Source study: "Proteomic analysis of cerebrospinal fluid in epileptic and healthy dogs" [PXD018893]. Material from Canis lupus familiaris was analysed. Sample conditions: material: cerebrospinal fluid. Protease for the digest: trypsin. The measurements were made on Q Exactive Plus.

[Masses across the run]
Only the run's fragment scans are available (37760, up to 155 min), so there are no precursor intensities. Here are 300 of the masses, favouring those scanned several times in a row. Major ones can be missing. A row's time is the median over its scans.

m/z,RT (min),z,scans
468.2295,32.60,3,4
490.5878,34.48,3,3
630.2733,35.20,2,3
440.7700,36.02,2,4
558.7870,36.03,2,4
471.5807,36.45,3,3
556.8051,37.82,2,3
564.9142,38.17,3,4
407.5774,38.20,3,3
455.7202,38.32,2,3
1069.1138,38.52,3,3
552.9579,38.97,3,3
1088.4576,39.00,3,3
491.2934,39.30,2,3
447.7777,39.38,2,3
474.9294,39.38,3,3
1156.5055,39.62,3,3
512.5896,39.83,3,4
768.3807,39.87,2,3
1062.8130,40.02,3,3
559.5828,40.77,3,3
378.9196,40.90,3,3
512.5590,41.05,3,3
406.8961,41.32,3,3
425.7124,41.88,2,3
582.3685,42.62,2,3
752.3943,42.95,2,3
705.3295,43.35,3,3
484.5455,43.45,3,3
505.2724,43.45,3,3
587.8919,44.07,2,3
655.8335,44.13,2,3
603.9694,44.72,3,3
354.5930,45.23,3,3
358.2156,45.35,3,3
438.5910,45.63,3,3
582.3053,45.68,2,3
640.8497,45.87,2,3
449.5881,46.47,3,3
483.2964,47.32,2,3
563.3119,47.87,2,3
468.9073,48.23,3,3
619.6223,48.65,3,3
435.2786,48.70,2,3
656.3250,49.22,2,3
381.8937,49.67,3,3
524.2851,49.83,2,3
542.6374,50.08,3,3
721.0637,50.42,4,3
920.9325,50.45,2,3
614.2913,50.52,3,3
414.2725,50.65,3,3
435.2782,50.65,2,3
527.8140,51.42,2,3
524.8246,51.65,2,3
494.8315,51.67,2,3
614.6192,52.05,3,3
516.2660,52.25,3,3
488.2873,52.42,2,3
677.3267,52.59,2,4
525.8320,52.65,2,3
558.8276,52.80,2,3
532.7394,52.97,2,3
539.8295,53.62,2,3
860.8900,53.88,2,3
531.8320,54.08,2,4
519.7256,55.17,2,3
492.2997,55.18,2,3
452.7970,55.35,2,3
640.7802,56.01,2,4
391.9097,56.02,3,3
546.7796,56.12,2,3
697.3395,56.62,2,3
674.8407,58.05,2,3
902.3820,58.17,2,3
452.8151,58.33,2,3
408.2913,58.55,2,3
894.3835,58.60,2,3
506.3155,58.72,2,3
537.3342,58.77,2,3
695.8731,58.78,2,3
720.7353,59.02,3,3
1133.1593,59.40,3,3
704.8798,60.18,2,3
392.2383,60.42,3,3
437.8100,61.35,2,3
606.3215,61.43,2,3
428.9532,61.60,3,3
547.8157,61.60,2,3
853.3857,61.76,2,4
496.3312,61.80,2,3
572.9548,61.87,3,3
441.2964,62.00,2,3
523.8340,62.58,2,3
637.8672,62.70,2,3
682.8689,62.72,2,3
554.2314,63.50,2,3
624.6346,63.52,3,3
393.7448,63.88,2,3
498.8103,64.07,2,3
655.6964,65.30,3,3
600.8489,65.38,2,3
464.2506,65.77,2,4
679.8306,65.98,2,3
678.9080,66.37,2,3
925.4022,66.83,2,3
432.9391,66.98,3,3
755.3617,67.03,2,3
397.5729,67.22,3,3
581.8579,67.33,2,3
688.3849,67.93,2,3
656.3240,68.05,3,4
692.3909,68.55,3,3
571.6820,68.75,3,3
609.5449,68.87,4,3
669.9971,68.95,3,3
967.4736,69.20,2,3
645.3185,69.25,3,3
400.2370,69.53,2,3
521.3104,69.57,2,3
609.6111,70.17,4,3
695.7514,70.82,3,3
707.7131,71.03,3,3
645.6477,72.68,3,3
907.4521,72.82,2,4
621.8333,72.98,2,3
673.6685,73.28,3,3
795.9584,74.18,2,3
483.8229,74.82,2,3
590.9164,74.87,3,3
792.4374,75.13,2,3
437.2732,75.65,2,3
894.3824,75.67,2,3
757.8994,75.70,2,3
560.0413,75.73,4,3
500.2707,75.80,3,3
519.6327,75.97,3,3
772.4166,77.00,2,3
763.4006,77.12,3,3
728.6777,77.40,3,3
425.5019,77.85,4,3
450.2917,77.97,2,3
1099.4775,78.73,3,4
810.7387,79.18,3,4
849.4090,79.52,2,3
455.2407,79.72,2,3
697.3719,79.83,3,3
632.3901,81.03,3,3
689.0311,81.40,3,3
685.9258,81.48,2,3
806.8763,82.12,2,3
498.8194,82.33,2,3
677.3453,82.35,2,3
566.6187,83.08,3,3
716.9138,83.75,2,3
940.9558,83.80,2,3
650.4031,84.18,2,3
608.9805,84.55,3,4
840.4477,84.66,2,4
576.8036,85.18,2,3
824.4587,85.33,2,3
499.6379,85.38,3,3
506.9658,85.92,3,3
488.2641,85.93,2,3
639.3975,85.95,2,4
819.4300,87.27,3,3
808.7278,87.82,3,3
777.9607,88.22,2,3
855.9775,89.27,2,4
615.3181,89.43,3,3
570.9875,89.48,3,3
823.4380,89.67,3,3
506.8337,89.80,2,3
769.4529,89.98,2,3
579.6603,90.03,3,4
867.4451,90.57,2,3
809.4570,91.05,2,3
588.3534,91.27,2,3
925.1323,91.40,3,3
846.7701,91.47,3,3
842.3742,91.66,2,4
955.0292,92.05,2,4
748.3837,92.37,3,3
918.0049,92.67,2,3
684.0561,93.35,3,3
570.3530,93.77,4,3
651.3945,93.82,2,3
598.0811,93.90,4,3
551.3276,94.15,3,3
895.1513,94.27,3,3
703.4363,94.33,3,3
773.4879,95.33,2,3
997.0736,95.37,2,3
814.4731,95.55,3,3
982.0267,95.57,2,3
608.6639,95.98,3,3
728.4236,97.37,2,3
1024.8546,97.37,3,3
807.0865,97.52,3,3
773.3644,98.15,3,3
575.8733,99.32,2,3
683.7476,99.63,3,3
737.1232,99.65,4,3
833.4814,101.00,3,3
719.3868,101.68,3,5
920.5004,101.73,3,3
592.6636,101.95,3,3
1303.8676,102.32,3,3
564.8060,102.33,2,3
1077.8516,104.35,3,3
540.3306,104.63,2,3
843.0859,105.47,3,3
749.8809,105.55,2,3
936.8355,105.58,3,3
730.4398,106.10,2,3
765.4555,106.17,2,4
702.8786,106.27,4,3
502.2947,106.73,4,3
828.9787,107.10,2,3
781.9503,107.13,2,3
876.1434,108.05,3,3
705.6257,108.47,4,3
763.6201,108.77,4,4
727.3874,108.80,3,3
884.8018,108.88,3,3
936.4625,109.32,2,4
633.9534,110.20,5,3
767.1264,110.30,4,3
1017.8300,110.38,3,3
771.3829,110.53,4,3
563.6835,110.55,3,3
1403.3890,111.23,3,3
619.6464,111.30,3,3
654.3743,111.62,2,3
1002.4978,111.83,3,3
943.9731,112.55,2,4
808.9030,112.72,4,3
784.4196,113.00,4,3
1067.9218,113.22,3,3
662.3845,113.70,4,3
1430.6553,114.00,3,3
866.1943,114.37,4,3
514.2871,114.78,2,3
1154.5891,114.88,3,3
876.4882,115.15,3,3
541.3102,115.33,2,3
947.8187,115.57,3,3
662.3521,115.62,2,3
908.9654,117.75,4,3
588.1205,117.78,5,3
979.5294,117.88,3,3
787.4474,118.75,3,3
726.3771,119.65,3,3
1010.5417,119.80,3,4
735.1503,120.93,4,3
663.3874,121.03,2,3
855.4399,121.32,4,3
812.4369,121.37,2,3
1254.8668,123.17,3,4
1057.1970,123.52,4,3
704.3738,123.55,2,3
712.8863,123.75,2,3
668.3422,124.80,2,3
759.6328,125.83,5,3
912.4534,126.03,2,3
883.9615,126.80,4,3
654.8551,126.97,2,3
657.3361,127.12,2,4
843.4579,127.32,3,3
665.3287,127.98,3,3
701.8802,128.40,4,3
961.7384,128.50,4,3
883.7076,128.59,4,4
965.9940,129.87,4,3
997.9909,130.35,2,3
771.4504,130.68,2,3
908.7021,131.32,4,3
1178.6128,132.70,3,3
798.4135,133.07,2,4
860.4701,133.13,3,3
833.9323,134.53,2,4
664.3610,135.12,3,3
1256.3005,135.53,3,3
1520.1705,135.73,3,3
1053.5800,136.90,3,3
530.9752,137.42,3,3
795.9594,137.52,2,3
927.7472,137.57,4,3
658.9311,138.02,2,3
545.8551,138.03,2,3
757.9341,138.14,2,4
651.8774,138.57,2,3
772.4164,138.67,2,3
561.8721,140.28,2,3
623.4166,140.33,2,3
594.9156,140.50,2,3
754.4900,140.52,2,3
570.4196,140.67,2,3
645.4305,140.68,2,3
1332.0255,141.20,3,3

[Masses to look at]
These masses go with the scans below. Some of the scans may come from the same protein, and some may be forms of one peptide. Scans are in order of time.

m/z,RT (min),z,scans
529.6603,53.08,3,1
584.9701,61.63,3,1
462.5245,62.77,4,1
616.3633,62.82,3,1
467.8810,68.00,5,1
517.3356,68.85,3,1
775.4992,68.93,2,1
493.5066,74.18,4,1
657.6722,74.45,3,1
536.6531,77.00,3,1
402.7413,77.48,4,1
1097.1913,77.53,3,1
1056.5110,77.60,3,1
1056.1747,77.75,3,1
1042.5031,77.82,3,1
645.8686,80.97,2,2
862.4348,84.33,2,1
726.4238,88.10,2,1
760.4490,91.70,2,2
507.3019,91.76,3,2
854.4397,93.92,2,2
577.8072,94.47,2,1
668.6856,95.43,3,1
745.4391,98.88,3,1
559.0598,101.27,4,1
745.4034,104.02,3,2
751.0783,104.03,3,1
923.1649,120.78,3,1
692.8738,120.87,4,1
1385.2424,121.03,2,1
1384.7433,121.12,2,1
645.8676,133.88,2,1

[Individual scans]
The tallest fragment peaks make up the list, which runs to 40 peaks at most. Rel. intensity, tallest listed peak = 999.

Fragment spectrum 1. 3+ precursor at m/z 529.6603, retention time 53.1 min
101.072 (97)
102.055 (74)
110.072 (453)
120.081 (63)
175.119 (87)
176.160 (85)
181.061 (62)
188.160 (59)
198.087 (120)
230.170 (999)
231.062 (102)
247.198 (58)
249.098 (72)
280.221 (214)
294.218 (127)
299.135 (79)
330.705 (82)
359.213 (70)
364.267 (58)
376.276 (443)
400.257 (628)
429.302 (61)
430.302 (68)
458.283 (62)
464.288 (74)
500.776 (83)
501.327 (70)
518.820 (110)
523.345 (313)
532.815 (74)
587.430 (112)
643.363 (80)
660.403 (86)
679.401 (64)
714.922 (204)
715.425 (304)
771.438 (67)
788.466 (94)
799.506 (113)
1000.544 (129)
Fragment assignments: 101.072 Imm-Q, 110.072 Imm-H, 120.081 Imm-F, 230.170 cleaved tag, 294.218 b1++, 330.705 y3++, 376.276 y1, 400.257 b3++, 464.288 b4++, 500.776 y6++, 523.345 y2, 532.815 b5++, 587.430 b1, 660.403 y3, 771.438 y4-NH3, 788.466 y4, 799.506 b3, 1000.544 y6
Candidate: (+229.16)-K(+229.16)PDQHFK(+229.16)
Reliability: near certain

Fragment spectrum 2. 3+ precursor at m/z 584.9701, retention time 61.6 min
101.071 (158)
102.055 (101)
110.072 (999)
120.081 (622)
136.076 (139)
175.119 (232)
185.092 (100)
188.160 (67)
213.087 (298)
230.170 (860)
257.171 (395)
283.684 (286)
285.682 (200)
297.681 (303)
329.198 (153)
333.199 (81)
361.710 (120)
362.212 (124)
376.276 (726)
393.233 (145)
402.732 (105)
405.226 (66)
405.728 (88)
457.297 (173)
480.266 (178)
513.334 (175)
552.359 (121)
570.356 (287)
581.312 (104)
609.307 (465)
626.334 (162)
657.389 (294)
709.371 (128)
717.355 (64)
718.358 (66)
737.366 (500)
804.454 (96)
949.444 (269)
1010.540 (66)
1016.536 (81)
Fragment assignments: 101.071 Imm-Q, 102.055 Imm-E, 110.072 Imm-H, 120.081 Imm-F, 136.076 Imm-Y, 185.092 internal-PD-CO, 213.087 internal-PD, 230.170 cleaved tag, 257.171 y2++, 285.682 y3++, 329.198 y4++, 376.276 y1, 393.233 b1, 402.732 y5++, 480.266 b2, 513.334 y2, 570.356 y3, 581.312 a3, 609.307 b3, 657.389 y4, 709.371 a4, 737.366 b4, 804.454 y5, 949.444 b6, 1016.536 y7
Candidate: (+229.16)-YSEQPDFSGHK(+229.16)
Reliability: near certain

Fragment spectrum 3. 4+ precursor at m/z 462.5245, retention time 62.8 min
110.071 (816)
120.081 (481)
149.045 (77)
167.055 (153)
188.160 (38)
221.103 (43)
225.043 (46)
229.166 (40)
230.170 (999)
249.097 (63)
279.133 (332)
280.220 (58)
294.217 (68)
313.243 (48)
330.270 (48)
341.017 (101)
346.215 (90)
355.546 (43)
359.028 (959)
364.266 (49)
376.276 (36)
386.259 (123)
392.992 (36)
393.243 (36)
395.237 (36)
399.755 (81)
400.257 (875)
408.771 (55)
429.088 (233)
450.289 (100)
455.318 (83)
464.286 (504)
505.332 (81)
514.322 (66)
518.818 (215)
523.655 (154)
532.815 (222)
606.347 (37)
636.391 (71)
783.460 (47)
Against scan 1, the neutral mass is about 260.11 Da heavier. Recurring here: that scan's b1++, b3++, b4++ and b5++. Shifted by that mass: that scan's y1 to 636.391 (y3 here), y2 to 783.460 (y4 here).
Fragment assignments: 110.071 Imm-H, 120.081 Imm-F, 230.170 cleaved tag, 279.133 y2, 294.217 b1++, 355.546 b5+++, 400.257 b3++, 455.318 internal-K(+229.16)P, 464.286 b4++, 505.332 internal-FK(+229.16), 523.655 b7+++, 532.815 b5++, 606.347 b6++, 636.391 y3, 783.460 y4
Candidate: (+229.16)-K(+229.16)PDQHFK(+229.16)PY
Reliability: near certain

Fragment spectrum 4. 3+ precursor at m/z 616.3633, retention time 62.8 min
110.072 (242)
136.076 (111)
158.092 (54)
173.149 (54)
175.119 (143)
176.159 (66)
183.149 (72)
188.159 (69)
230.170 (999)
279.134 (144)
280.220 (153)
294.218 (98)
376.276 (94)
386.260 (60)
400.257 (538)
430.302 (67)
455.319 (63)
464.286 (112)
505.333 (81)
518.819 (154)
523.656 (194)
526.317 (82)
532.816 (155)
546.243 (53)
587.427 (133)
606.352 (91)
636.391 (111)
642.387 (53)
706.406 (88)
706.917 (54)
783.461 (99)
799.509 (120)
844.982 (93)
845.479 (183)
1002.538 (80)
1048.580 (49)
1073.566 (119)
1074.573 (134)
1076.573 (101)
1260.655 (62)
The same neutral mass as scan 3, in a different charge state and at about the same time. Shared peaks include that scan's b1++, b3++, b4++, b5++, b6++, y2, y3 and y4.
Fragment assignments: 110.072 Imm-H, 136.076 Imm-Y, 230.170 cleaved tag, 279.134 y2, 294.218 b1++, 400.257 b3++, 464.286 b4++, 532.816 b5++, 587.427 b1, 606.352 b6++, 636.391 y3, 783.461 y4, 799.509 b3, 1048.580 y6, 1260.655 y8
Candidate: (+229.16)-K(+229.16)PDQHFK(+229.16)PY
Reliability: near certain

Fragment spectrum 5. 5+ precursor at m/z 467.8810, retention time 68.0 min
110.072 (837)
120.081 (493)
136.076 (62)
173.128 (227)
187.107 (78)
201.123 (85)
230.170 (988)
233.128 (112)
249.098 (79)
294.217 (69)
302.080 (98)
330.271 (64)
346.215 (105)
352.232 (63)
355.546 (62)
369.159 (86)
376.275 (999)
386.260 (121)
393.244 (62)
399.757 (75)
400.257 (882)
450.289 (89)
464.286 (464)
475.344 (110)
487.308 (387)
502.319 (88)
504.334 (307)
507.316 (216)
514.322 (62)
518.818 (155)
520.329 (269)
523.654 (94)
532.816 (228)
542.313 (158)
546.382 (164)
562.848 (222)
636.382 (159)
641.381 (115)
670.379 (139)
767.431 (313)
Against scan 3, the neutral mass is about 488.30 Da heavier. The peaks in common include scan 3's b1++, b3++, b4++, b5++, b5+++ and b7+++. Moved by the same mass: scan 3's y2 to 767.431 (y4 here).
Fragment assignments: 110.072 Imm-H, 120.081 Imm-F, 136.076 Imm-Y, 230.170 cleaved tag, 294.217 b1++, 355.546 b5+++, 376.275 y1, 400.257 b3++, 464.286 b4++, 507.316 y2, 523.654 b7+++, 532.816 b5++, 562.848 y5++, 636.382 y6++, 670.379 y3, 767.431 y4
Candidate: (+229.16)-K(+229.16)PDQHFK(+229.16)PYMK(+229.16)
Reliability: near certain

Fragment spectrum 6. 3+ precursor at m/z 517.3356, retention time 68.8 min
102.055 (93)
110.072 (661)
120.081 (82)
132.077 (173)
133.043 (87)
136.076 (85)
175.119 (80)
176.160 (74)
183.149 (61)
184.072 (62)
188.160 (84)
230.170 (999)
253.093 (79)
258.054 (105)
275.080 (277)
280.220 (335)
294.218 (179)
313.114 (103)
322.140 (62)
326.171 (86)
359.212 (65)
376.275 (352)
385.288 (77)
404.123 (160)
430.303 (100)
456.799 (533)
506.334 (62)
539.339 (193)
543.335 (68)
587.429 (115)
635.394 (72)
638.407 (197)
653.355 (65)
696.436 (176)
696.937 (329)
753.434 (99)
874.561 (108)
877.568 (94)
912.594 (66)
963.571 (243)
Fragment assignments: 136.076 Imm-Y, 230.170 cleaved tag, 294.218 b1++, 326.171 internal-PLD, 376.275 y1, 456.799 b4++, 506.334 b5++, 539.339 y2, 587.429 b1, 638.407 y3, 753.434 y4, 912.594 b4, 963.571 y6
Candidate: (+229.16)-K(+229.16)PLDVYK(+229.16)
Reliability: near certain

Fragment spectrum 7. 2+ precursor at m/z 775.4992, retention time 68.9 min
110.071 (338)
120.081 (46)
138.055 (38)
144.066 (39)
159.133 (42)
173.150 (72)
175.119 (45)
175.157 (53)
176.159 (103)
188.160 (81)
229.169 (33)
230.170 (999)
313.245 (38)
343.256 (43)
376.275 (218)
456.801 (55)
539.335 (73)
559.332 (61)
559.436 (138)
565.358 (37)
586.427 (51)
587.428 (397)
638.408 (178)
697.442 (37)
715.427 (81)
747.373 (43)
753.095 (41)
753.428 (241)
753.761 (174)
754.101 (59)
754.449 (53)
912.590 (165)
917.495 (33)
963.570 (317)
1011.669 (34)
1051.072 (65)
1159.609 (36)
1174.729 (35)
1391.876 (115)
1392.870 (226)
The same neutral mass as scan 6, at another charge and at about the same time. Recurring here: that scan's b1, b4, b4++, y1, y2, y3, y4 and y6.
Fragment assignments: 230.170 cleaved tag, 376.275 y1, 456.801 b4++, 539.335 y2, 559.436 a1, 587.428 b1, 638.408 y3, 753.428 y4, 912.590 b4, 963.570 y6, 1011.669 b5, 1174.729 b6
Candidate: (+229.16)-K(+229.16)PLDVYK(+229.16)
Reliability: near certain

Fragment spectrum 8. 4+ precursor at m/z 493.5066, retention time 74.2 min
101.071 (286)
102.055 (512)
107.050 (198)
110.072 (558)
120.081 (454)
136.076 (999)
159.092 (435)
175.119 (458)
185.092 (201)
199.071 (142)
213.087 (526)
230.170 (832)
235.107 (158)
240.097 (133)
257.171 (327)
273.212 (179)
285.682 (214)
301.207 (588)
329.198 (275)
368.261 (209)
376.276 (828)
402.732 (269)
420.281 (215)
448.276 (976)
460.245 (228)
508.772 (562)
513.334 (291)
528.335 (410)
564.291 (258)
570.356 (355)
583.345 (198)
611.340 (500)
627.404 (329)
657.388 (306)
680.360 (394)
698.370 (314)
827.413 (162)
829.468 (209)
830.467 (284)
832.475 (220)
Against scan 2, this peptide measures about 218.11 Da heavier. Shared peaks include that scan's y1, y2, y2++, y3, y3++, y4, y4++ and y5++. Moved by the same mass: that scan's b1 to 611.340 (b3 here), b2 to 698.370 (b4 here), b3 to 827.413 (b5 here).
Fragment assignments: 101.071 Imm-Q, 102.055 Imm-E, 110.072 Imm-H, 120.081 Imm-F, 136.076 Imm-Y, 185.092 internal-PD-CO, 213.087 internal-PD, 230.170 cleaved tag, 235.107 internal-FS, 257.171 y2++, 273.212 a1, 285.682 y3++, 301.207 b1, 329.198 y4++, 376.276 y1, 402.732 y5++, 420.281 a2, 448.276 b2, 460.245 y6++, 508.772 y7++, 513.334 y2, 564.291 y8-NH3++, 570.356 y3, 583.345 a3, 611.340 b3, 657.388 y4, 680.360 b4-H2O, 698.370 b4, 827.413 b5
Candidate: (+229.16)-AFYSEQPDFSGHK(+229.16)
Reliability: near certain

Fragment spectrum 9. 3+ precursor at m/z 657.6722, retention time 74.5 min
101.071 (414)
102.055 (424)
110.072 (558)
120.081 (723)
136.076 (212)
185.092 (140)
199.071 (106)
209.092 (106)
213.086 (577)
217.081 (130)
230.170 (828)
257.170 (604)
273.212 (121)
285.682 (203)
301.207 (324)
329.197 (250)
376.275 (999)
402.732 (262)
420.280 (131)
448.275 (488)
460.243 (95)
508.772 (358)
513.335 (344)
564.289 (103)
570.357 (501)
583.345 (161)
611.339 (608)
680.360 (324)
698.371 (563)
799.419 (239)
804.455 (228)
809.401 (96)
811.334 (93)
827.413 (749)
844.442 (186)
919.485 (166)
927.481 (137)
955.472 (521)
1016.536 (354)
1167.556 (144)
The same neutral mass as scan 8, at another charge and at about the same time. The peaks in common include scan 8's y2, y2++, y3, y3++, y4++, y5++, y6++ and y7++.
Fragment assignments: 101.071 Imm-Q, 102.055 Imm-E, 110.072 Imm-H, 120.081 Imm-F, 136.076 Imm-Y, 185.092 internal-PD-CO, 199.071 internal-SE-H2O, 213.086 internal-PD, 217.081 internal-SE, 230.170 cleaved tag, 257.170 y2++, 273.212 a1, 285.682 y3++, 301.207 b1, 329.197 y4++, 376.275 y1, 402.732 y5++, 420.280 a2, 448.275 b2, 460.243 y6++, 508.772 y7++, 513.335 y2, 564.289 y8-NH3++, 570.357 y3, 583.345 a3, 611.339 b3, 680.360 b4-H2O, 698.371 b4, 799.419 a5, 804.455 y5, 809.401 b5-H2O, 827.413 b5, 919.485 y6, 927.481 a6, 955.472 b6, 1016.536 y7, 1167.556 b8
Candidate: (+229.16)-AFYSEQPDFSGHK(+229.16)
Reliability: near certain

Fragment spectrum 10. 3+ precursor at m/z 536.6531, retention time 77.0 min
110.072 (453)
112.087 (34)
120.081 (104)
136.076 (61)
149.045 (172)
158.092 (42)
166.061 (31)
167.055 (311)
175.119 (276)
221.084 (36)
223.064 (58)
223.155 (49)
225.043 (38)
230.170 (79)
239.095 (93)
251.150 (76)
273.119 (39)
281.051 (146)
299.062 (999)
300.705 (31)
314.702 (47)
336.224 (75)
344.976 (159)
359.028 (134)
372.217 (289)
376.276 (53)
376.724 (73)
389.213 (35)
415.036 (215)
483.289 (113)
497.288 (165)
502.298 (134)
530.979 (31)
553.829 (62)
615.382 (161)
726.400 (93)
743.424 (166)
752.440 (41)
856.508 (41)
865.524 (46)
Fragment assignments: 110.072 Imm-H, 112.087 Imm-R-NH3, 158.092 y1-NH3, 175.119 y1, 223.155 internal-IH-CO, 230.170 cleaved tag, 251.150 internal-IH, 273.119 y2-NH3, 314.702 b3++, 372.217 b4++, 376.724 y6++, 389.213 y3, 497.288 b6++, 502.298 y4, 530.979 parent-NH3+++, 553.829 b7++, 615.382 y5, 726.400 b4-NH3, 743.424 b4, 752.440 y6, 856.508 b5, 865.524 y7
Candidate: (+229.16)-RIEDIHLLVDR
Reliability: near certain

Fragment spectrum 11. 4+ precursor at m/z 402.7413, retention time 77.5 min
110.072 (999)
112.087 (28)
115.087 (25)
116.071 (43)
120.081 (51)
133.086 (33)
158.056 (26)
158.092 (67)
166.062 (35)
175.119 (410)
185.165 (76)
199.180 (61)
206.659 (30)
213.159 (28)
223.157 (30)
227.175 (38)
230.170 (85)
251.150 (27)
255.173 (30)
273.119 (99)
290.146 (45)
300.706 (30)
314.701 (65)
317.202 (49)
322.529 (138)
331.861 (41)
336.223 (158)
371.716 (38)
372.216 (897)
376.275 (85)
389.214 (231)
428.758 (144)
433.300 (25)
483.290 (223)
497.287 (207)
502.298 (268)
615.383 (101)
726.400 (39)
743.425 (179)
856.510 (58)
The same neutral mass as scan 10, in a different charge state and at about the same time. The peaks in common include scan 10's b4, b4++, b5, b6++, y1, y3, y4 and y5.
Fragment assignments: 110.072 Imm-H, 112.087 Imm-R-NH3, 158.092 y1-NH3, 175.119 y1, 185.165 internal-LV-CO, 199.180 internal-LL-CO, 213.159 internal-LV, 223.157 internal-IH-CO, 227.175 internal-LL, 230.170 cleaved tag, 251.150 internal-IH, 273.119 y2-NH3, 290.146 y2, 314.701 b3++, 331.861 b6+++, 372.216 b4++, 389.214 y3, 428.758 b5++, 497.287 b6++, 502.298 y4, 615.383 y5, 726.400 b4-NH3, 743.425 b4, 856.510 b5
Candidate: (+229.16)-RIEDIHLLVDR
Reliability: near certain

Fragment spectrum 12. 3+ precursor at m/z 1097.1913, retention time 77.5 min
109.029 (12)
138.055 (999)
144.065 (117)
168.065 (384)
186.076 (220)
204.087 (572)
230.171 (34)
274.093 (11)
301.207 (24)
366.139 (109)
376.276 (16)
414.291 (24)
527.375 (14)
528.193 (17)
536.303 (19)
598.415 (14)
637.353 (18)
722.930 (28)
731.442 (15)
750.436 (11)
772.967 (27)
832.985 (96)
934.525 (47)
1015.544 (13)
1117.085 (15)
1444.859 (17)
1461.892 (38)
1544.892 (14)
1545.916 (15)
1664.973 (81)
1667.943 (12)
Fragment assignments: 138.055 oxonium HexNAc fragment, 144.065 oxonium HexNAc fragment, 168.065 oxonium HexNAc-2H2O, 186.076 oxonium HexNAc-H2O, 204.087 oxonium HexNAc, 230.171 cleaved tag, 301.207 b1, 366.139 oxonium HexHexNAc, 376.276 y1, 414.291 b2, 527.375 b3, 528.193 oxonium Hex2HexNAc, 536.303 y2, 598.415 b4, 637.353 y3, 731.442 Y0++, 750.436 y4, 832.985 Y1++, 934.525 Y2++, 1015.544 Y3++, 1461.892 Y0, 1664.973 Y1
Candidate: (+229.16)-AIIAN(+1825.66)LTC(+57.02)K(+229.16) picked at isotope +2
Reliability: very likely

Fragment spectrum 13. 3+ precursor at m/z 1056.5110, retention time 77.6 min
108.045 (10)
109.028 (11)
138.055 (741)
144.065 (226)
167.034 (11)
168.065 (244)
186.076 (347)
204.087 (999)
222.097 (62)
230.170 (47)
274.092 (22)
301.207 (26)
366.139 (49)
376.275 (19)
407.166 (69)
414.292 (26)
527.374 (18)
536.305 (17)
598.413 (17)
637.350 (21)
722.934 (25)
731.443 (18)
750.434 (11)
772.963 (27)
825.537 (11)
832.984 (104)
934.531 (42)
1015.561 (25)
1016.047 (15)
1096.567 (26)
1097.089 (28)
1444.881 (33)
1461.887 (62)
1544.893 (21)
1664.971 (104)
Fragment assignments: 138.055 oxonium HexNAc fragment, 144.065 oxonium HexNAc fragment, 168.065 oxonium HexNAc-2H2O, 186.076 oxonium HexNAc-H2O, 204.087 oxonium HexNAc, 230.170 cleaved tag, 301.207 b1, 366.139 oxonium HexHexNAc, 376.275 y1, 414.292 b2, 527.374 b3, 536.305 y2, 598.413 b4, 637.350 y3, 731.443 Y0++, 750.434 y4, 825.537 b6, 832.984 Y1++, 934.531 Y2++, 1015.561 Y3++, 1096.567 Y4++, 1461.887 Y0, 1664.971 Y1
Candidate: (+229.16)-AIIAN(+1704.63)LTC(+57.02)K(+229.16) picked at isotope +1
Reliability: very likely

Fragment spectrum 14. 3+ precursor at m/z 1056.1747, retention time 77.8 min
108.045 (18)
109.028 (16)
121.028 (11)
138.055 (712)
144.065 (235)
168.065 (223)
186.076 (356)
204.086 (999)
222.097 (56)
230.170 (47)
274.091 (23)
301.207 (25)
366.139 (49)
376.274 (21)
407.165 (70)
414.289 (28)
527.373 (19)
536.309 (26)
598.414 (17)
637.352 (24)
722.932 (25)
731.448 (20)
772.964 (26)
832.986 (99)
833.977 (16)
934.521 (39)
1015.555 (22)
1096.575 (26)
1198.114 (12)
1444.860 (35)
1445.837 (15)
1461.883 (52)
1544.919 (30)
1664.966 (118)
Fragment assignments: 138.055 oxonium HexNAc fragment, 144.065 oxonium HexNAc fragment, 168.065 oxonium HexNAc-2H2O, 186.076 oxonium HexNAc-H2O, 204.086 oxonium HexNAc, 230.170 cleaved tag, 301.207 b1, 366.139 oxonium HexHexNAc, 376.274 y1, 414.289 b2, 527.373 b3, 536.309 y2, 598.414 b4, 637.352 y3, 731.448 Y0++, 832.986 Y1++, 934.521 Y2++, 1015.555 Y3++, 1096.575 Y4++, 1461.883 Y0, 1664.966 Y1
Candidate: (+229.16)-AIIAN(+1704.63)LTC(+57.02)K(+229.16)
Reliability: very likely

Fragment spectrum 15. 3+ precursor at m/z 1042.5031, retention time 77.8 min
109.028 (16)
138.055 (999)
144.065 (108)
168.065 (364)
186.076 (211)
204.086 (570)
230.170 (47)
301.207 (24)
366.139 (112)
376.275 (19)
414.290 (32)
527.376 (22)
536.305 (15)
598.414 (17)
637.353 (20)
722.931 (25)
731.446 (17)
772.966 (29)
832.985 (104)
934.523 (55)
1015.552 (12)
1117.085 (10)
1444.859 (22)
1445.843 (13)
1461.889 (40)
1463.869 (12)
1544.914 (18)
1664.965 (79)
Fragment assignments: 138.055 oxonium HexNAc fragment, 144.065 oxonium HexNAc fragment, 168.065 oxonium HexNAc-2H2O, 186.076 oxonium HexNAc-H2O, 204.086 oxonium HexNAc, 230.170 cleaved tag, 301.207 b1, 366.139 oxonium HexHexNAc, 376.275 y1, 414.290 b2, 527.376 b3, 536.305 y2, 598.414 b4, 637.353 y3, 731.446 Y0++, 832.985 Y1++, 934.523 Y2++, 1015.552 Y3++, 1461.889 Y0, 1664.965 Y1
Candidate: (+229.16)-AIIAN(+1663.61)LTC(+57.02)K(+229.16)
Reliability: very likely

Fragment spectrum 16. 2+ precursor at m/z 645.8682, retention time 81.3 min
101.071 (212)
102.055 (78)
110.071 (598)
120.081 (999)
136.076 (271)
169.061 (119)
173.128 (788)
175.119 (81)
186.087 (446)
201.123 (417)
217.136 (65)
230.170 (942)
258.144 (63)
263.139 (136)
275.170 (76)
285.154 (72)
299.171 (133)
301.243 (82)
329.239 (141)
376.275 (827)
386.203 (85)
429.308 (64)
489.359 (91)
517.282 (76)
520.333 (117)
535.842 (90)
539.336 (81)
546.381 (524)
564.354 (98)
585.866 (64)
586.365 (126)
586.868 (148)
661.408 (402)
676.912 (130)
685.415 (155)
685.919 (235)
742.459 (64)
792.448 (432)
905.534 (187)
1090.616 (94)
Fragment assignments: 101.071 Imm-Q, 173.128 a2, 201.123 b2, 230.170 cleaved tag, 258.144 b3, 285.154 internal-VGQ, 299.171 internal-GQL, 376.275 y1, 386.203 b4, 489.359 y2, 546.381 y3, 661.408 y4, 792.448 y5, 905.534 y6, 1090.616 y8
Candidate: TVGQLMDGLK(+229.16)
Reliability: near certain

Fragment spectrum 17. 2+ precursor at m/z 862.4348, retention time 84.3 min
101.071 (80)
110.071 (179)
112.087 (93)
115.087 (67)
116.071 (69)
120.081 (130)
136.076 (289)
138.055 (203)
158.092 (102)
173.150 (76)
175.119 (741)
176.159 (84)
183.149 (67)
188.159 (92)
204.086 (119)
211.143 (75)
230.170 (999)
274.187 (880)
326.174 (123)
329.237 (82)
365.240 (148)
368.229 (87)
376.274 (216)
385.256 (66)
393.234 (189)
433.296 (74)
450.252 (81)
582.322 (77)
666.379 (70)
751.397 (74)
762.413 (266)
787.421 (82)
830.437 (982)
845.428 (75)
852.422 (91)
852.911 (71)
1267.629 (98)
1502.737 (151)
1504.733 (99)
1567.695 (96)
Fragment assignments: 112.087 Imm-R-NH3, 120.081 Imm-F, 136.076 Imm-Y, 158.092 y1-NH3, 175.119 y1, 230.170 cleaved tag, 365.240 a1, 368.229 y3-NH3, 385.256 y3, 393.234 b1, 450.252 b2, 751.397 b5, 830.437 b6-H2O
Candidate: (+229.16)-YGPFGPEM(+15.99)TNPLR
Reliability: very likely

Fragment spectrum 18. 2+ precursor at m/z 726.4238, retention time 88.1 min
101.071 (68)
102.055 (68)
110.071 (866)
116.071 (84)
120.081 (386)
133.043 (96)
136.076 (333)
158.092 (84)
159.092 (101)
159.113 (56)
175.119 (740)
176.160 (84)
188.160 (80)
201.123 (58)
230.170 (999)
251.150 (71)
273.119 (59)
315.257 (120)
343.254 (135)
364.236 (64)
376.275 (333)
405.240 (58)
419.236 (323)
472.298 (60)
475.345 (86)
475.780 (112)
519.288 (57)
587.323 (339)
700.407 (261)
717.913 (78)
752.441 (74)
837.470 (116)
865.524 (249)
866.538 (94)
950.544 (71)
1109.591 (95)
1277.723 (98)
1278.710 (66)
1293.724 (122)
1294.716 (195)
Against scan 11, this peptide measures about 156.10 Da lighter. The peaks in common include scan 11's y1. Shifted by that mass, divided by the ion's charge: scan 11's b4 to 587.323 (b3 here), b5 to 700.407 (b4 here), b6++ to 419.236 (b5++ here).
Fragment assignments: 102.055 Imm-E, 110.071 Imm-H, 158.092 y1-NH3, 175.119 y1, 230.170 cleaved tag, 251.150 internal-IH, 273.119 y2-NH3, 315.257 a1, 343.254 b1, 364.236 internal-IHL, 419.236 b5++, 472.298 b2, 475.780 b6++, 587.323 b3, 700.407 b4, 717.913 parent-NH3++, 752.441 y6, 837.470 b5, 865.524 y7, 950.544 b6, 1109.591 y9, 1277.723 b9
Candidate: (+229.16)-IEDIHLLVDR
Reliability: near certain

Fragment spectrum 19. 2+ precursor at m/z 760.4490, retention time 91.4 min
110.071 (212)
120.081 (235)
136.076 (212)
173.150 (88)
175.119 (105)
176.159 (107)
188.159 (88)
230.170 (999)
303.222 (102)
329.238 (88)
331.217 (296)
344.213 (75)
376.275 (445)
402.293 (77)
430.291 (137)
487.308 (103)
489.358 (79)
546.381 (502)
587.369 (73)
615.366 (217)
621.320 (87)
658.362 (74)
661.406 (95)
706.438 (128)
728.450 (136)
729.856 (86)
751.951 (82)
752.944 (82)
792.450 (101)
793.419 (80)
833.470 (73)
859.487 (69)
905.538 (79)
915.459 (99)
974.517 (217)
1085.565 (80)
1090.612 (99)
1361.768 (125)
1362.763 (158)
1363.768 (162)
Relative to scan 16, this peptide measures about 229.16 Da heavier. The peaks in common include that scan's y1, y2, y3, y4, y5, y6 and y8. Shifted by that mass: scan 16's b2 to 430.291, b3 to 487.308, b4 to 615.366.
Fragment assignments: 230.170 cleaved tag, 303.222 a1, 331.217 b1, 376.275 y1, 402.293 a2, 430.291 b2, 487.308 b3, 489.358 y2, 546.381 y3, 587.369 a4, 615.366 b4, 661.406 y4, 728.450 b5, 792.450 y5, 859.487 b6, 905.538 y6, 974.517 b7, 1090.612 y8
Candidate: (+229.16)-TVGQLMDGLK(+229.16)
Reliability: near certain

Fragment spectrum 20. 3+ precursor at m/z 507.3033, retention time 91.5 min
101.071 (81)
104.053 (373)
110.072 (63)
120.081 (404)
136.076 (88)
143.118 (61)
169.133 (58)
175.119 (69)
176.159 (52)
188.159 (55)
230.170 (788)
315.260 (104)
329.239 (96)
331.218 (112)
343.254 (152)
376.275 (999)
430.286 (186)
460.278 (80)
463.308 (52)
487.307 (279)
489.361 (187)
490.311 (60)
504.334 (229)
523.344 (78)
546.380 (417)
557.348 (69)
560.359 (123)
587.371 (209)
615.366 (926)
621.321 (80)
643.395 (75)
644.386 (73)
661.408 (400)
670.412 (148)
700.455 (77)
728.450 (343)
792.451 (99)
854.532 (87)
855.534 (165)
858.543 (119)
The same neutral mass as scan 19, at another charge and at about the same time. The peaks in common include that scan's b3, b4, b5, y1, y2, y3, y4 and y5.
Fragment assignments: 101.071 Imm-Q, 104.053 Imm-M, 230.170 cleaved tag, 331.218 b1, 376.275 y1, 430.286 b2, 487.307 b3, 489.361 y2, 546.380 y3, 587.371 a4, 615.366 b4, 643.395 y4-H2O, 644.386 y4-NH3, 661.408 y4, 700.455 a5, 728.450 b5, 792.451 y5
Candidate: (+229.16)-TVGQLMDGLK(+229.16)
Reliability: near certain

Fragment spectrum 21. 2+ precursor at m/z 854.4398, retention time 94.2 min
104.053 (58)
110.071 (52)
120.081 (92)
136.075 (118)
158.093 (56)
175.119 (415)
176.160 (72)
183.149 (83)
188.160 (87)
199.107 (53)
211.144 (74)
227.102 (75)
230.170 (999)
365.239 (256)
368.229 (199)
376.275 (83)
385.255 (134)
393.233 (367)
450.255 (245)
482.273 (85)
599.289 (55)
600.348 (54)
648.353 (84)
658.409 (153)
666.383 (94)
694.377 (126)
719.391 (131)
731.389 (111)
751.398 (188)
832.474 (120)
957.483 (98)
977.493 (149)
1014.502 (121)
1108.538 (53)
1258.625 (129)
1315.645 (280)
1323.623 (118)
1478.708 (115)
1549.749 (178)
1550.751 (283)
Relative to scan 17, the neutral mass is about 15.99 Da lighter. Shared peaks include that scan's b1, b2, b5, y1 and y3.
Fragment assignments: 104.053 Imm-M, 120.081 Imm-F, 136.075 Imm-Y, 158.093 y1-NH3, 175.119 y1, 183.149 internal-PL-CO, 199.107 internal-PE-CO, 211.144 internal-PL, 227.102 internal-PE, 230.170 cleaved tag, 365.239 a1, 368.229 y3-NH3, 385.255 y3, 393.233 b1, 450.255 b2, 482.273 y4-NH3, 600.348 y5, 666.383 a4, 694.377 b4, 731.389 y6, 751.398 b5, 957.483 y8, 977.493 b7, 1014.502 y9, 1108.538 b8, 1258.625 y11, 1315.645 y12, 1323.623 b10
Candidate: (+229.16)-YGPFGPEMTNPLR
Reliability: near certain

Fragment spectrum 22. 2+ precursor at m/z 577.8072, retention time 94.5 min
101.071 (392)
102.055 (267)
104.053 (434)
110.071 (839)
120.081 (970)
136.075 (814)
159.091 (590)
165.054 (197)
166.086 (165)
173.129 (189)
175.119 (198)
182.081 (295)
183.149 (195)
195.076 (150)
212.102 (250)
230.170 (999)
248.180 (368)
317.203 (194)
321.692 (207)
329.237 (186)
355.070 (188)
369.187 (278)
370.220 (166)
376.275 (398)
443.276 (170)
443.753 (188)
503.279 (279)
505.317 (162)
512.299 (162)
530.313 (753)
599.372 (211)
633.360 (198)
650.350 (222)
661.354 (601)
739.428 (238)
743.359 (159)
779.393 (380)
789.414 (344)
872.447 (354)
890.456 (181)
Fragment assignments: 101.071 Imm-Q, 104.053 Imm-M, 120.081 Imm-F, 166.086 y1, 230.170 cleaved tag, 329.237 b1, 443.276 b2, 512.299 b3-H2O, 530.313 b3, 633.360 a4, 661.354 b4, 789.414 b5, 872.447 b6-H2O, 890.456 b6
Candidate: (+229.16)-VNSMQTVF
Reliability: near certain

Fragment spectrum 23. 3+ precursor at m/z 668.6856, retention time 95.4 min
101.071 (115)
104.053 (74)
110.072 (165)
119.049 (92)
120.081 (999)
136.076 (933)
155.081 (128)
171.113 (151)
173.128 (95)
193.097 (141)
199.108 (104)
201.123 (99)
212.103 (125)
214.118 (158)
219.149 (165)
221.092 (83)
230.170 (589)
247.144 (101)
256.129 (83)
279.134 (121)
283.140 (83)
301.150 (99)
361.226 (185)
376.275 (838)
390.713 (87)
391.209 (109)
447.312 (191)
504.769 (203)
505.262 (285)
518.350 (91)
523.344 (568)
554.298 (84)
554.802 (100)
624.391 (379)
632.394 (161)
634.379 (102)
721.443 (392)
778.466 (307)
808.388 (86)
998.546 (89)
Fragment assignments: 101.071 Imm-Q, 104.053 Imm-M, 120.081 Imm-F, 136.076 Imm-Y, 155.081 internal-GP, 171.113 internal-PT-CO, 173.128 internal-TV-CO, 193.097 internal-GY-CO, 199.108 internal-PT, 201.123 internal-TV, 214.118 b2, 219.149 internal-VF-CO, 221.092 internal-GY, 230.170 cleaved tag, 247.144 internal-VF, 256.129 internal-GPT, 283.140 b3-H2O, 301.150 b3, 361.226 y4++, 376.275 y1, 523.344 y2, 624.391 y3, 721.443 y4, 778.466 y5, 998.546 y7
Candidate: VNSMQTVFVGYGPTFK(+229.16)
Reliability: near certain

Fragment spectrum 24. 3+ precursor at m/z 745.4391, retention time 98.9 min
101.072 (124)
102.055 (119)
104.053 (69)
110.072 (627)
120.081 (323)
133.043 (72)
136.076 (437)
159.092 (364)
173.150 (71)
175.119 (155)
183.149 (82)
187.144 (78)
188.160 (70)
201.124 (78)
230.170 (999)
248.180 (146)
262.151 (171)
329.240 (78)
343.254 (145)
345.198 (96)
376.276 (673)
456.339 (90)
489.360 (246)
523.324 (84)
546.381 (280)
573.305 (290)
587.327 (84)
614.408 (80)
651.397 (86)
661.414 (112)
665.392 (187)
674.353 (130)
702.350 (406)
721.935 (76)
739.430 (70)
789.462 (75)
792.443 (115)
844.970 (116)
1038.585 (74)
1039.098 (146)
Compared with scan 20, the neutral mass is about 714.41 Da heavier. The peaks in common include that scan's y1, y2, y3, y4 and y5.
Fragment assignments: 101.072 Imm-Q, 102.055 Imm-E, 104.053 Imm-M, 230.170 cleaved tag, 376.276 y1, 489.360 y2, 523.324 b5++, 546.381 y3, 587.327 b3, 661.414 y4, 665.392 b8++, 721.935 b9++, 739.430 parent-H2O+++, 792.443 y5, 844.970 b11++
Candidate: (+229.16)-EIDK(+229.16)TVGQLMDGLK(+229.16)
Reliability: near certain

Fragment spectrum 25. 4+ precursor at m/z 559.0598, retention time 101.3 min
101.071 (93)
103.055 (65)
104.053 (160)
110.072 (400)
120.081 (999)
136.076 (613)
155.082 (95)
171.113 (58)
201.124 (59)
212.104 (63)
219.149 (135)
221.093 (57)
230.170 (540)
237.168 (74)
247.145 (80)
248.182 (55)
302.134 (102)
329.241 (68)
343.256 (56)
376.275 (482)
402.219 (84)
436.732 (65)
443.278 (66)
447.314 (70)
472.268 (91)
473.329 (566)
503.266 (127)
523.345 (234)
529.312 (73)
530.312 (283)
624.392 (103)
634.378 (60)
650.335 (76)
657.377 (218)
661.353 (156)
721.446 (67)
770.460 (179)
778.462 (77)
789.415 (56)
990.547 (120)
Compared with scan 23, the neutral mass is about 229.18 Da heavier. Recurring here: that scan's y1, y2, y3, y4 and y5. Shifted by that mass: scan 23's b3 to 530.312.
Fragment assignments: 101.071 Imm-Q, 104.053 Imm-M, 120.081 Imm-F, 136.076 Imm-Y, 155.082 internal-GP, 201.124 internal-TV, 219.149 internal-VF-CO, 221.093 internal-GY, 230.170 cleaved tag, 247.145 internal-VF, 329.241 b1, 376.275 y1, 443.278 b2, 523.345 y2, 530.312 b3, 624.392 y3, 661.353 b4, 721.446 y4, 778.462 y5, 789.415 b5
Candidate: (+229.16)-VNSMQTVFVGYGPTFK(+229.16)
Reliability: near certain

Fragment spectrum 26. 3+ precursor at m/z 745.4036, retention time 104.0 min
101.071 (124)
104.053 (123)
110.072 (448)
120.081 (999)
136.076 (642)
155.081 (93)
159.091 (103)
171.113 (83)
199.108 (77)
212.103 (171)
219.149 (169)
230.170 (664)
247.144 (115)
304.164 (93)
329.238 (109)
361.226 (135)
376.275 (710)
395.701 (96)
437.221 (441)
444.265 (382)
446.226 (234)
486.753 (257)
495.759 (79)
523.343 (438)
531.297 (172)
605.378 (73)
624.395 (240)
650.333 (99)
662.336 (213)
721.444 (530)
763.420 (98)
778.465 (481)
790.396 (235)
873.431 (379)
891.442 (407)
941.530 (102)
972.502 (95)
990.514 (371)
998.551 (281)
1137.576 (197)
Compared with scan 25, the neutral mass is about 0.98 Da heavier. Shared peaks include that scan's b1, y1, y2, y3, y4 and y5. Moved by the same mass: scan 25's b2 to 444.265, b3 to 531.297, b4 to 662.336, b5 to 790.396.
Fragment assignments: 101.071 Imm-Q, 104.053 Imm-M, 120.081 Imm-F, 136.076 Imm-Y, 155.081 internal-GP, 171.113 internal-PT-CO, 199.108 internal-PT, 219.149 internal-VF-CO, 230.170 cleaved tag, 247.144 internal-VF, 304.164 internal-FVG, 329.238 b1, 361.226 y4++, 376.275 y1, 444.265 b2, 523.343 y2, 531.297 b3, 624.395 y3, 662.336 b4, 721.444 y4, 778.465 y5, 790.396 b5, 873.431 b6-H2O, 891.442 b6, 941.530 y6, 972.502 b7-H2O, 990.514 b7, 998.551 y7, 1137.576 b8
Candidate: (+229.16)-VN(+0.98)SMQTVFVGYGPTFK(+229.16)
Reliability: near certain

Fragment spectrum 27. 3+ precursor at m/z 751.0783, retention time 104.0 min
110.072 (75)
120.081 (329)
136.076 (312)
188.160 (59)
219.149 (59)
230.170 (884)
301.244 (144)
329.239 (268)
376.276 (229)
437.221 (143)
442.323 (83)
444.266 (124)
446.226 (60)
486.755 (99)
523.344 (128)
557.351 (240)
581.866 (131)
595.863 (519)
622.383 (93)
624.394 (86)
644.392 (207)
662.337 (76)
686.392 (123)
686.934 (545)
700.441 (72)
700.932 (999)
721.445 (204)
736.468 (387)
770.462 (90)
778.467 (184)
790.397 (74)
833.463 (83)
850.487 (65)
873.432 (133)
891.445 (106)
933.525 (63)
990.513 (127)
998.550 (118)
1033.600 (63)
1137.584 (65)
Fragment assignments: 120.081 Imm-F, 136.076 Imm-Y, 230.170 cleaved tag, 301.244 a1, 329.239 b1, 376.276 y1, 523.344 y2, 624.394 y3, 721.445 y4, 778.467 y5, 998.550 y7
Candidate: (+229.16)-VNSM(+15.99)QTVFVGYGPTFK(+229.16) picked at isotope +2
Reliability: likely
Other candidates: (+229.16)-VN(+0.98)SM(+15.99)QTVFVGYGPTFK(+229.16) picked at isotope +1 (long shot)
The 1 Da shift has two readings: isotope or deamidation.

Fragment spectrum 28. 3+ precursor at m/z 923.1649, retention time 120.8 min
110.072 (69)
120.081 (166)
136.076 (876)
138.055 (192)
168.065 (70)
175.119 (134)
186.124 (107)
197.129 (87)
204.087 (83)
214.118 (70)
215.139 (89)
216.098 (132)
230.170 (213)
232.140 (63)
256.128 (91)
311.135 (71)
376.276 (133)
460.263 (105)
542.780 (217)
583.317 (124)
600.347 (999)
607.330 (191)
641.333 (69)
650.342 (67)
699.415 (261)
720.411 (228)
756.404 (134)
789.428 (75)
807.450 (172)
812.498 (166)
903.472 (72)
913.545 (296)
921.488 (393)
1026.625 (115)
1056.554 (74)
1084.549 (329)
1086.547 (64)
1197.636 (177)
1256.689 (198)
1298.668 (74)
Fragment assignments: 120.081 Imm-F, 136.076 Imm-Y, 175.119 y1, 186.124 internal-NV-CO, 197.129 internal-VP, 214.118 internal-NV, 215.139 internal-LT, 216.098 internal-TN, 230.170 cleaved tag, 232.140 y2, 256.128 internal-PGT, 460.263 b2, 583.317 y6-NH3, 600.347 y6, 607.330 b3, 699.415 y7, 720.411 b4, 789.428 b5-H2O, 807.450 b5, 812.498 y8, 903.472 b6-H2O, 913.545 y9, 921.488 b6, 1026.625 y10, 1056.554 a7, 1084.549 b7, 1197.636 b8, 1256.689 y12, 1298.668 b9
Candidate: (+229.16)-TEFLSNYLTNVDDITLVPGTLGR
Reliability: near certain

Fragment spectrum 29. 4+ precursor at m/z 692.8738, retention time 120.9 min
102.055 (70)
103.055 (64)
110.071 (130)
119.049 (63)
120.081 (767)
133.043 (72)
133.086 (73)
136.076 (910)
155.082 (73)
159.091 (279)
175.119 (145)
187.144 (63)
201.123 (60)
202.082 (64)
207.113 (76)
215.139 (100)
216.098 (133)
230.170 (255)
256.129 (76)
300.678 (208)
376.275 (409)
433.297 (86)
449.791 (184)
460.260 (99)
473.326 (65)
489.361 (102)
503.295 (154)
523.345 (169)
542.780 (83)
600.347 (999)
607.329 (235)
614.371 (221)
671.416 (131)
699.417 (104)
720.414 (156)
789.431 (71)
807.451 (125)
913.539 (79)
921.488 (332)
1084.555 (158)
Fragment assignments: 102.055 Imm-E, 120.081 Imm-F, 136.076 Imm-Y, 155.082 internal-PG, 175.119 y1, 187.144 internal-LT-CO, 201.123 internal-LS, 202.082 internal-SN, 215.139 internal-LT, 216.098 internal-TN, 230.170 cleaved tag, 256.129 internal-PGT, 300.678 y6++, 460.260 b2, 503.295 y5, 600.347 y6, 607.329 b3, 699.417 y7, 720.414 b4, 789.431 b5-H2O, 807.451 b5, 913.539 y9, 921.488 b6, 1084.555 b7
Candidate: (+229.16)-TEFLSNYLTNVDDITLVPGTLGR picked at isotope +1
Reliability: near certain

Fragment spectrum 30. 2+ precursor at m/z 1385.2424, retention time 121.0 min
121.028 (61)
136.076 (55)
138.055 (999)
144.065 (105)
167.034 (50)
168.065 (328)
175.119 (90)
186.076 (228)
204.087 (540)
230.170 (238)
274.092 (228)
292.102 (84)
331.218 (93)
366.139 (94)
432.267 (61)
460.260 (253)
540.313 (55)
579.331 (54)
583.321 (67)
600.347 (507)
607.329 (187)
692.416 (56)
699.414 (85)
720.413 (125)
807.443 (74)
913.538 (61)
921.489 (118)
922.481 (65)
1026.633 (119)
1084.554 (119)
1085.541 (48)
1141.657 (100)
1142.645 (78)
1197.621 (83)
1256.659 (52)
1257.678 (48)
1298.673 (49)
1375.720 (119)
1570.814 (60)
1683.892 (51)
Fragment assignments: 136.076 Imm-Y, 175.119 y1, 230.170 cleaved tag, 331.218 b1, 432.267 a2, 460.260 b2, 579.331 a3, 583.321 y6-NH3, 600.347 y6, 607.329 b3, 692.416 a4, 699.414 y7, 720.413 b4, 807.443 b5, 913.538 y9, 921.489 b6, 1026.633 y10, 1084.554 b7, 1141.657 y11, 1197.621 b8, 1298.673 b9, 1375.720 parent-NH3++
Candidate: (+229.16)-TEFLSNYLTNVDDITLVPGTLGR picked at isotope +2
Reliability: near certain

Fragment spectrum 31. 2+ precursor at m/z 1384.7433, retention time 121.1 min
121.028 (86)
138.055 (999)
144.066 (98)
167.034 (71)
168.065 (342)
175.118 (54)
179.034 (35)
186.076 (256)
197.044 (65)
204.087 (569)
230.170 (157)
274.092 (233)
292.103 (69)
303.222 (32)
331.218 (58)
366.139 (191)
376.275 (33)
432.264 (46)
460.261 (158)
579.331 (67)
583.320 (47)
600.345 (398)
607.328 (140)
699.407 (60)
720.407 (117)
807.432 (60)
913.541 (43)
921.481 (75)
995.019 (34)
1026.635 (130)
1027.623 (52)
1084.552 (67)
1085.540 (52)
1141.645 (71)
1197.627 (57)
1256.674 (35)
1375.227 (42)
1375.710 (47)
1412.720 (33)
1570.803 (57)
Fragment assignments: 175.118 y1, 230.170 cleaved tag, 303.222 a1, 331.218 b1, 432.264 a2, 460.261 b2, 579.331 a3, 583.320 y6-NH3, 600.345 y6, 607.328 b3, 699.407 y7, 720.407 b4, 807.432 b5, 913.541 y9, 921.481 b6, 1026.635 y10, 1084.552 b7, 1141.645 y11, 1197.627 b8, 1256.674 y12, 1375.227 parent-H2O++, 1375.710 parent-NH3++, 1412.720 b10
Candidate: (+229.16)-TEFLSNYLTNVDDITLVPGTLGR picked at isotope +1
Reliability: near certain

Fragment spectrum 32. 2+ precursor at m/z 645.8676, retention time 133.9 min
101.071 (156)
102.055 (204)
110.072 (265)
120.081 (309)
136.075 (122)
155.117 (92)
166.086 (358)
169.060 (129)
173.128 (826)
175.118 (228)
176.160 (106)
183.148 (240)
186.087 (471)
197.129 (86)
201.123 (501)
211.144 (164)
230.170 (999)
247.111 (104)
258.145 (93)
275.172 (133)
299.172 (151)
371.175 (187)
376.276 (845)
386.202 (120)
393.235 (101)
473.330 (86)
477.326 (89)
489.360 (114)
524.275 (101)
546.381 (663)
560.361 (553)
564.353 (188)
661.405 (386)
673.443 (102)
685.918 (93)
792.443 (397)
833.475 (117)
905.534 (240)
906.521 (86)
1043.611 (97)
The same precursor as scan 16, but 53 min later. Recurring here: that scan's b3, b4, y1, y2, y3, y4, y5 and y6.
Fragment assignments: 101.071 Imm-Q, 173.128 a2, 186.087 internal-GQ, 201.123 b2, 230.170 cleaved tag, 258.145 b3, 299.172 internal-GQL, 376.276 y1, 386.202 b4, 489.360 y2, 546.381 y3, 661.405 y4, 792.443 y5, 905.534 y6
Candidate: TVGQLMDGLK(+229.16)
Reliability: near certain

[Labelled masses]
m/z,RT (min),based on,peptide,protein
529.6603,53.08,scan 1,(+229.16)-K(+229.16)PDQHFK(+229.16),ENPP2
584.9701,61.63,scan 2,(+229.16)-YSEQPDFSGHK(+229.16),ENPP2
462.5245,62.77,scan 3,(+229.16)-K(+229.16)PDQHFK(+229.16)PY,ENPP2
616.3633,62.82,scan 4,(+229.16)-K(+229.16)PDQHFK(+229.16)PY,ENPP2
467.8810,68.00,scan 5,(+229.16)-K(+229.16)PDQHFK(+229.16)PYMK(+229.16),ENPP2
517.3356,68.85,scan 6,(+229.16)-K(+229.16)PLDVYK(+229.16),ENPP2
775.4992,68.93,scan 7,(+229.16)-K(+229.16)PLDVYK(+229.16),ENPP2
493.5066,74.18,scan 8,(+229.16)-AFYSEQPDFSGHK(+229.16),ENPP2
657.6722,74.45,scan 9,(+229.16)-AFYSEQPDFSGHK(+229.16),ENPP2
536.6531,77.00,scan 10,(+229.16)-RIEDIHLLVDR,ENPP2
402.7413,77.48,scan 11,(+229.16)-RIEDIHLLVDR,ENPP2
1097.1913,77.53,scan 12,(+229.16)-AIIAN(+1825.66)LTC(+57.02)K(+229.16) picked at isotope +2,ENPP2
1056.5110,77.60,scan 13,(+229.16)-AIIAN(+1704.63)LTC(+57.02)K(+229.16) picked at isotope +1,ENPP2
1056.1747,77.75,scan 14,(+229.16)-AIIAN(+1704.63)LTC(+57.02)K(+229.16),ENPP2
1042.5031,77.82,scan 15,(+229.16)-AIIAN(+1663.61)LTC(+57.02)K(+229.16),ENPP2
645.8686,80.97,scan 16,TVGQLMDGLK(+229.16),ENPP2
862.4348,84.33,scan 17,(+229.16)-YGPFGPEM(+15.99)TNPLR,ENPP2
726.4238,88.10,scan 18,(+229.16)-IEDIHLLVDR,ENPP2
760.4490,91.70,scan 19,(+229.16)-TVGQLMDGLK(+229.16),ENPP2
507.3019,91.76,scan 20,(+229.16)-TVGQLMDGLK(+229.16),ENPP2
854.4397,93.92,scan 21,(+229.16)-YGPFGPEMTNPLR,ENPP2
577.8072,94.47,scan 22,(+229.16)-VNSMQTVF,ENPP2
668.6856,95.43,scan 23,VNSMQTVFVGYGPTFK(+229.16),ENPP2
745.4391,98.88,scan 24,(+229.16)-EIDK(+229.16)TVGQLMDGLK(+229.16),ENPP2
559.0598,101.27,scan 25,(+229.16)-VNSMQTVFVGYGPTFK(+229.16),ENPP2
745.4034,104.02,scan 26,(+229.16)-VN(+0.98)SMQTVFVGYGPTFK(+229.16),ENPP2
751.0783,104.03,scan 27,(+229.16)-VNSM(+15.99)QTVFVGYGPTFK(+229.16) picked at isotope +2 (uncertain),ENPP2
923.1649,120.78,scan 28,(+229.16)-TEFLSNYLTNVDDITLVPGTLGR,ENPP2
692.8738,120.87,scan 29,(+229.16)-TEFLSNYLTNVDDITLVPGTLGR picked at isotope +1,ENPP2
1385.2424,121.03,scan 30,(+229.16)-TEFLSNYLTNVDDITLVPGTLGR picked at isotope +2,ENPP2
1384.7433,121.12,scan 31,(+229.16)-TEFLSNYLTNVDDITLVPGTLGR picked at isotope +1,ENPP2
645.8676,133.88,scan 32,TVGQLMDGLK(+229.16),ENPP2

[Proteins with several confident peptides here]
- Scans 1, 2, 3, 4, 5, 6, 7, 8, 9, 10, 11, 12, 13, 14, 15, 16, 17, 18, 19, 20, 21, 22, 23, 24, 25, 26, 27, 28, 29, 30, 31 and 32: 15 peptides of Autotaxin (ENPP2, A0A8C0MLE8). These scans cover residues 400-439, 465-487, 502-521, 535-545, 552-558 and 576-591 of its 983 residues.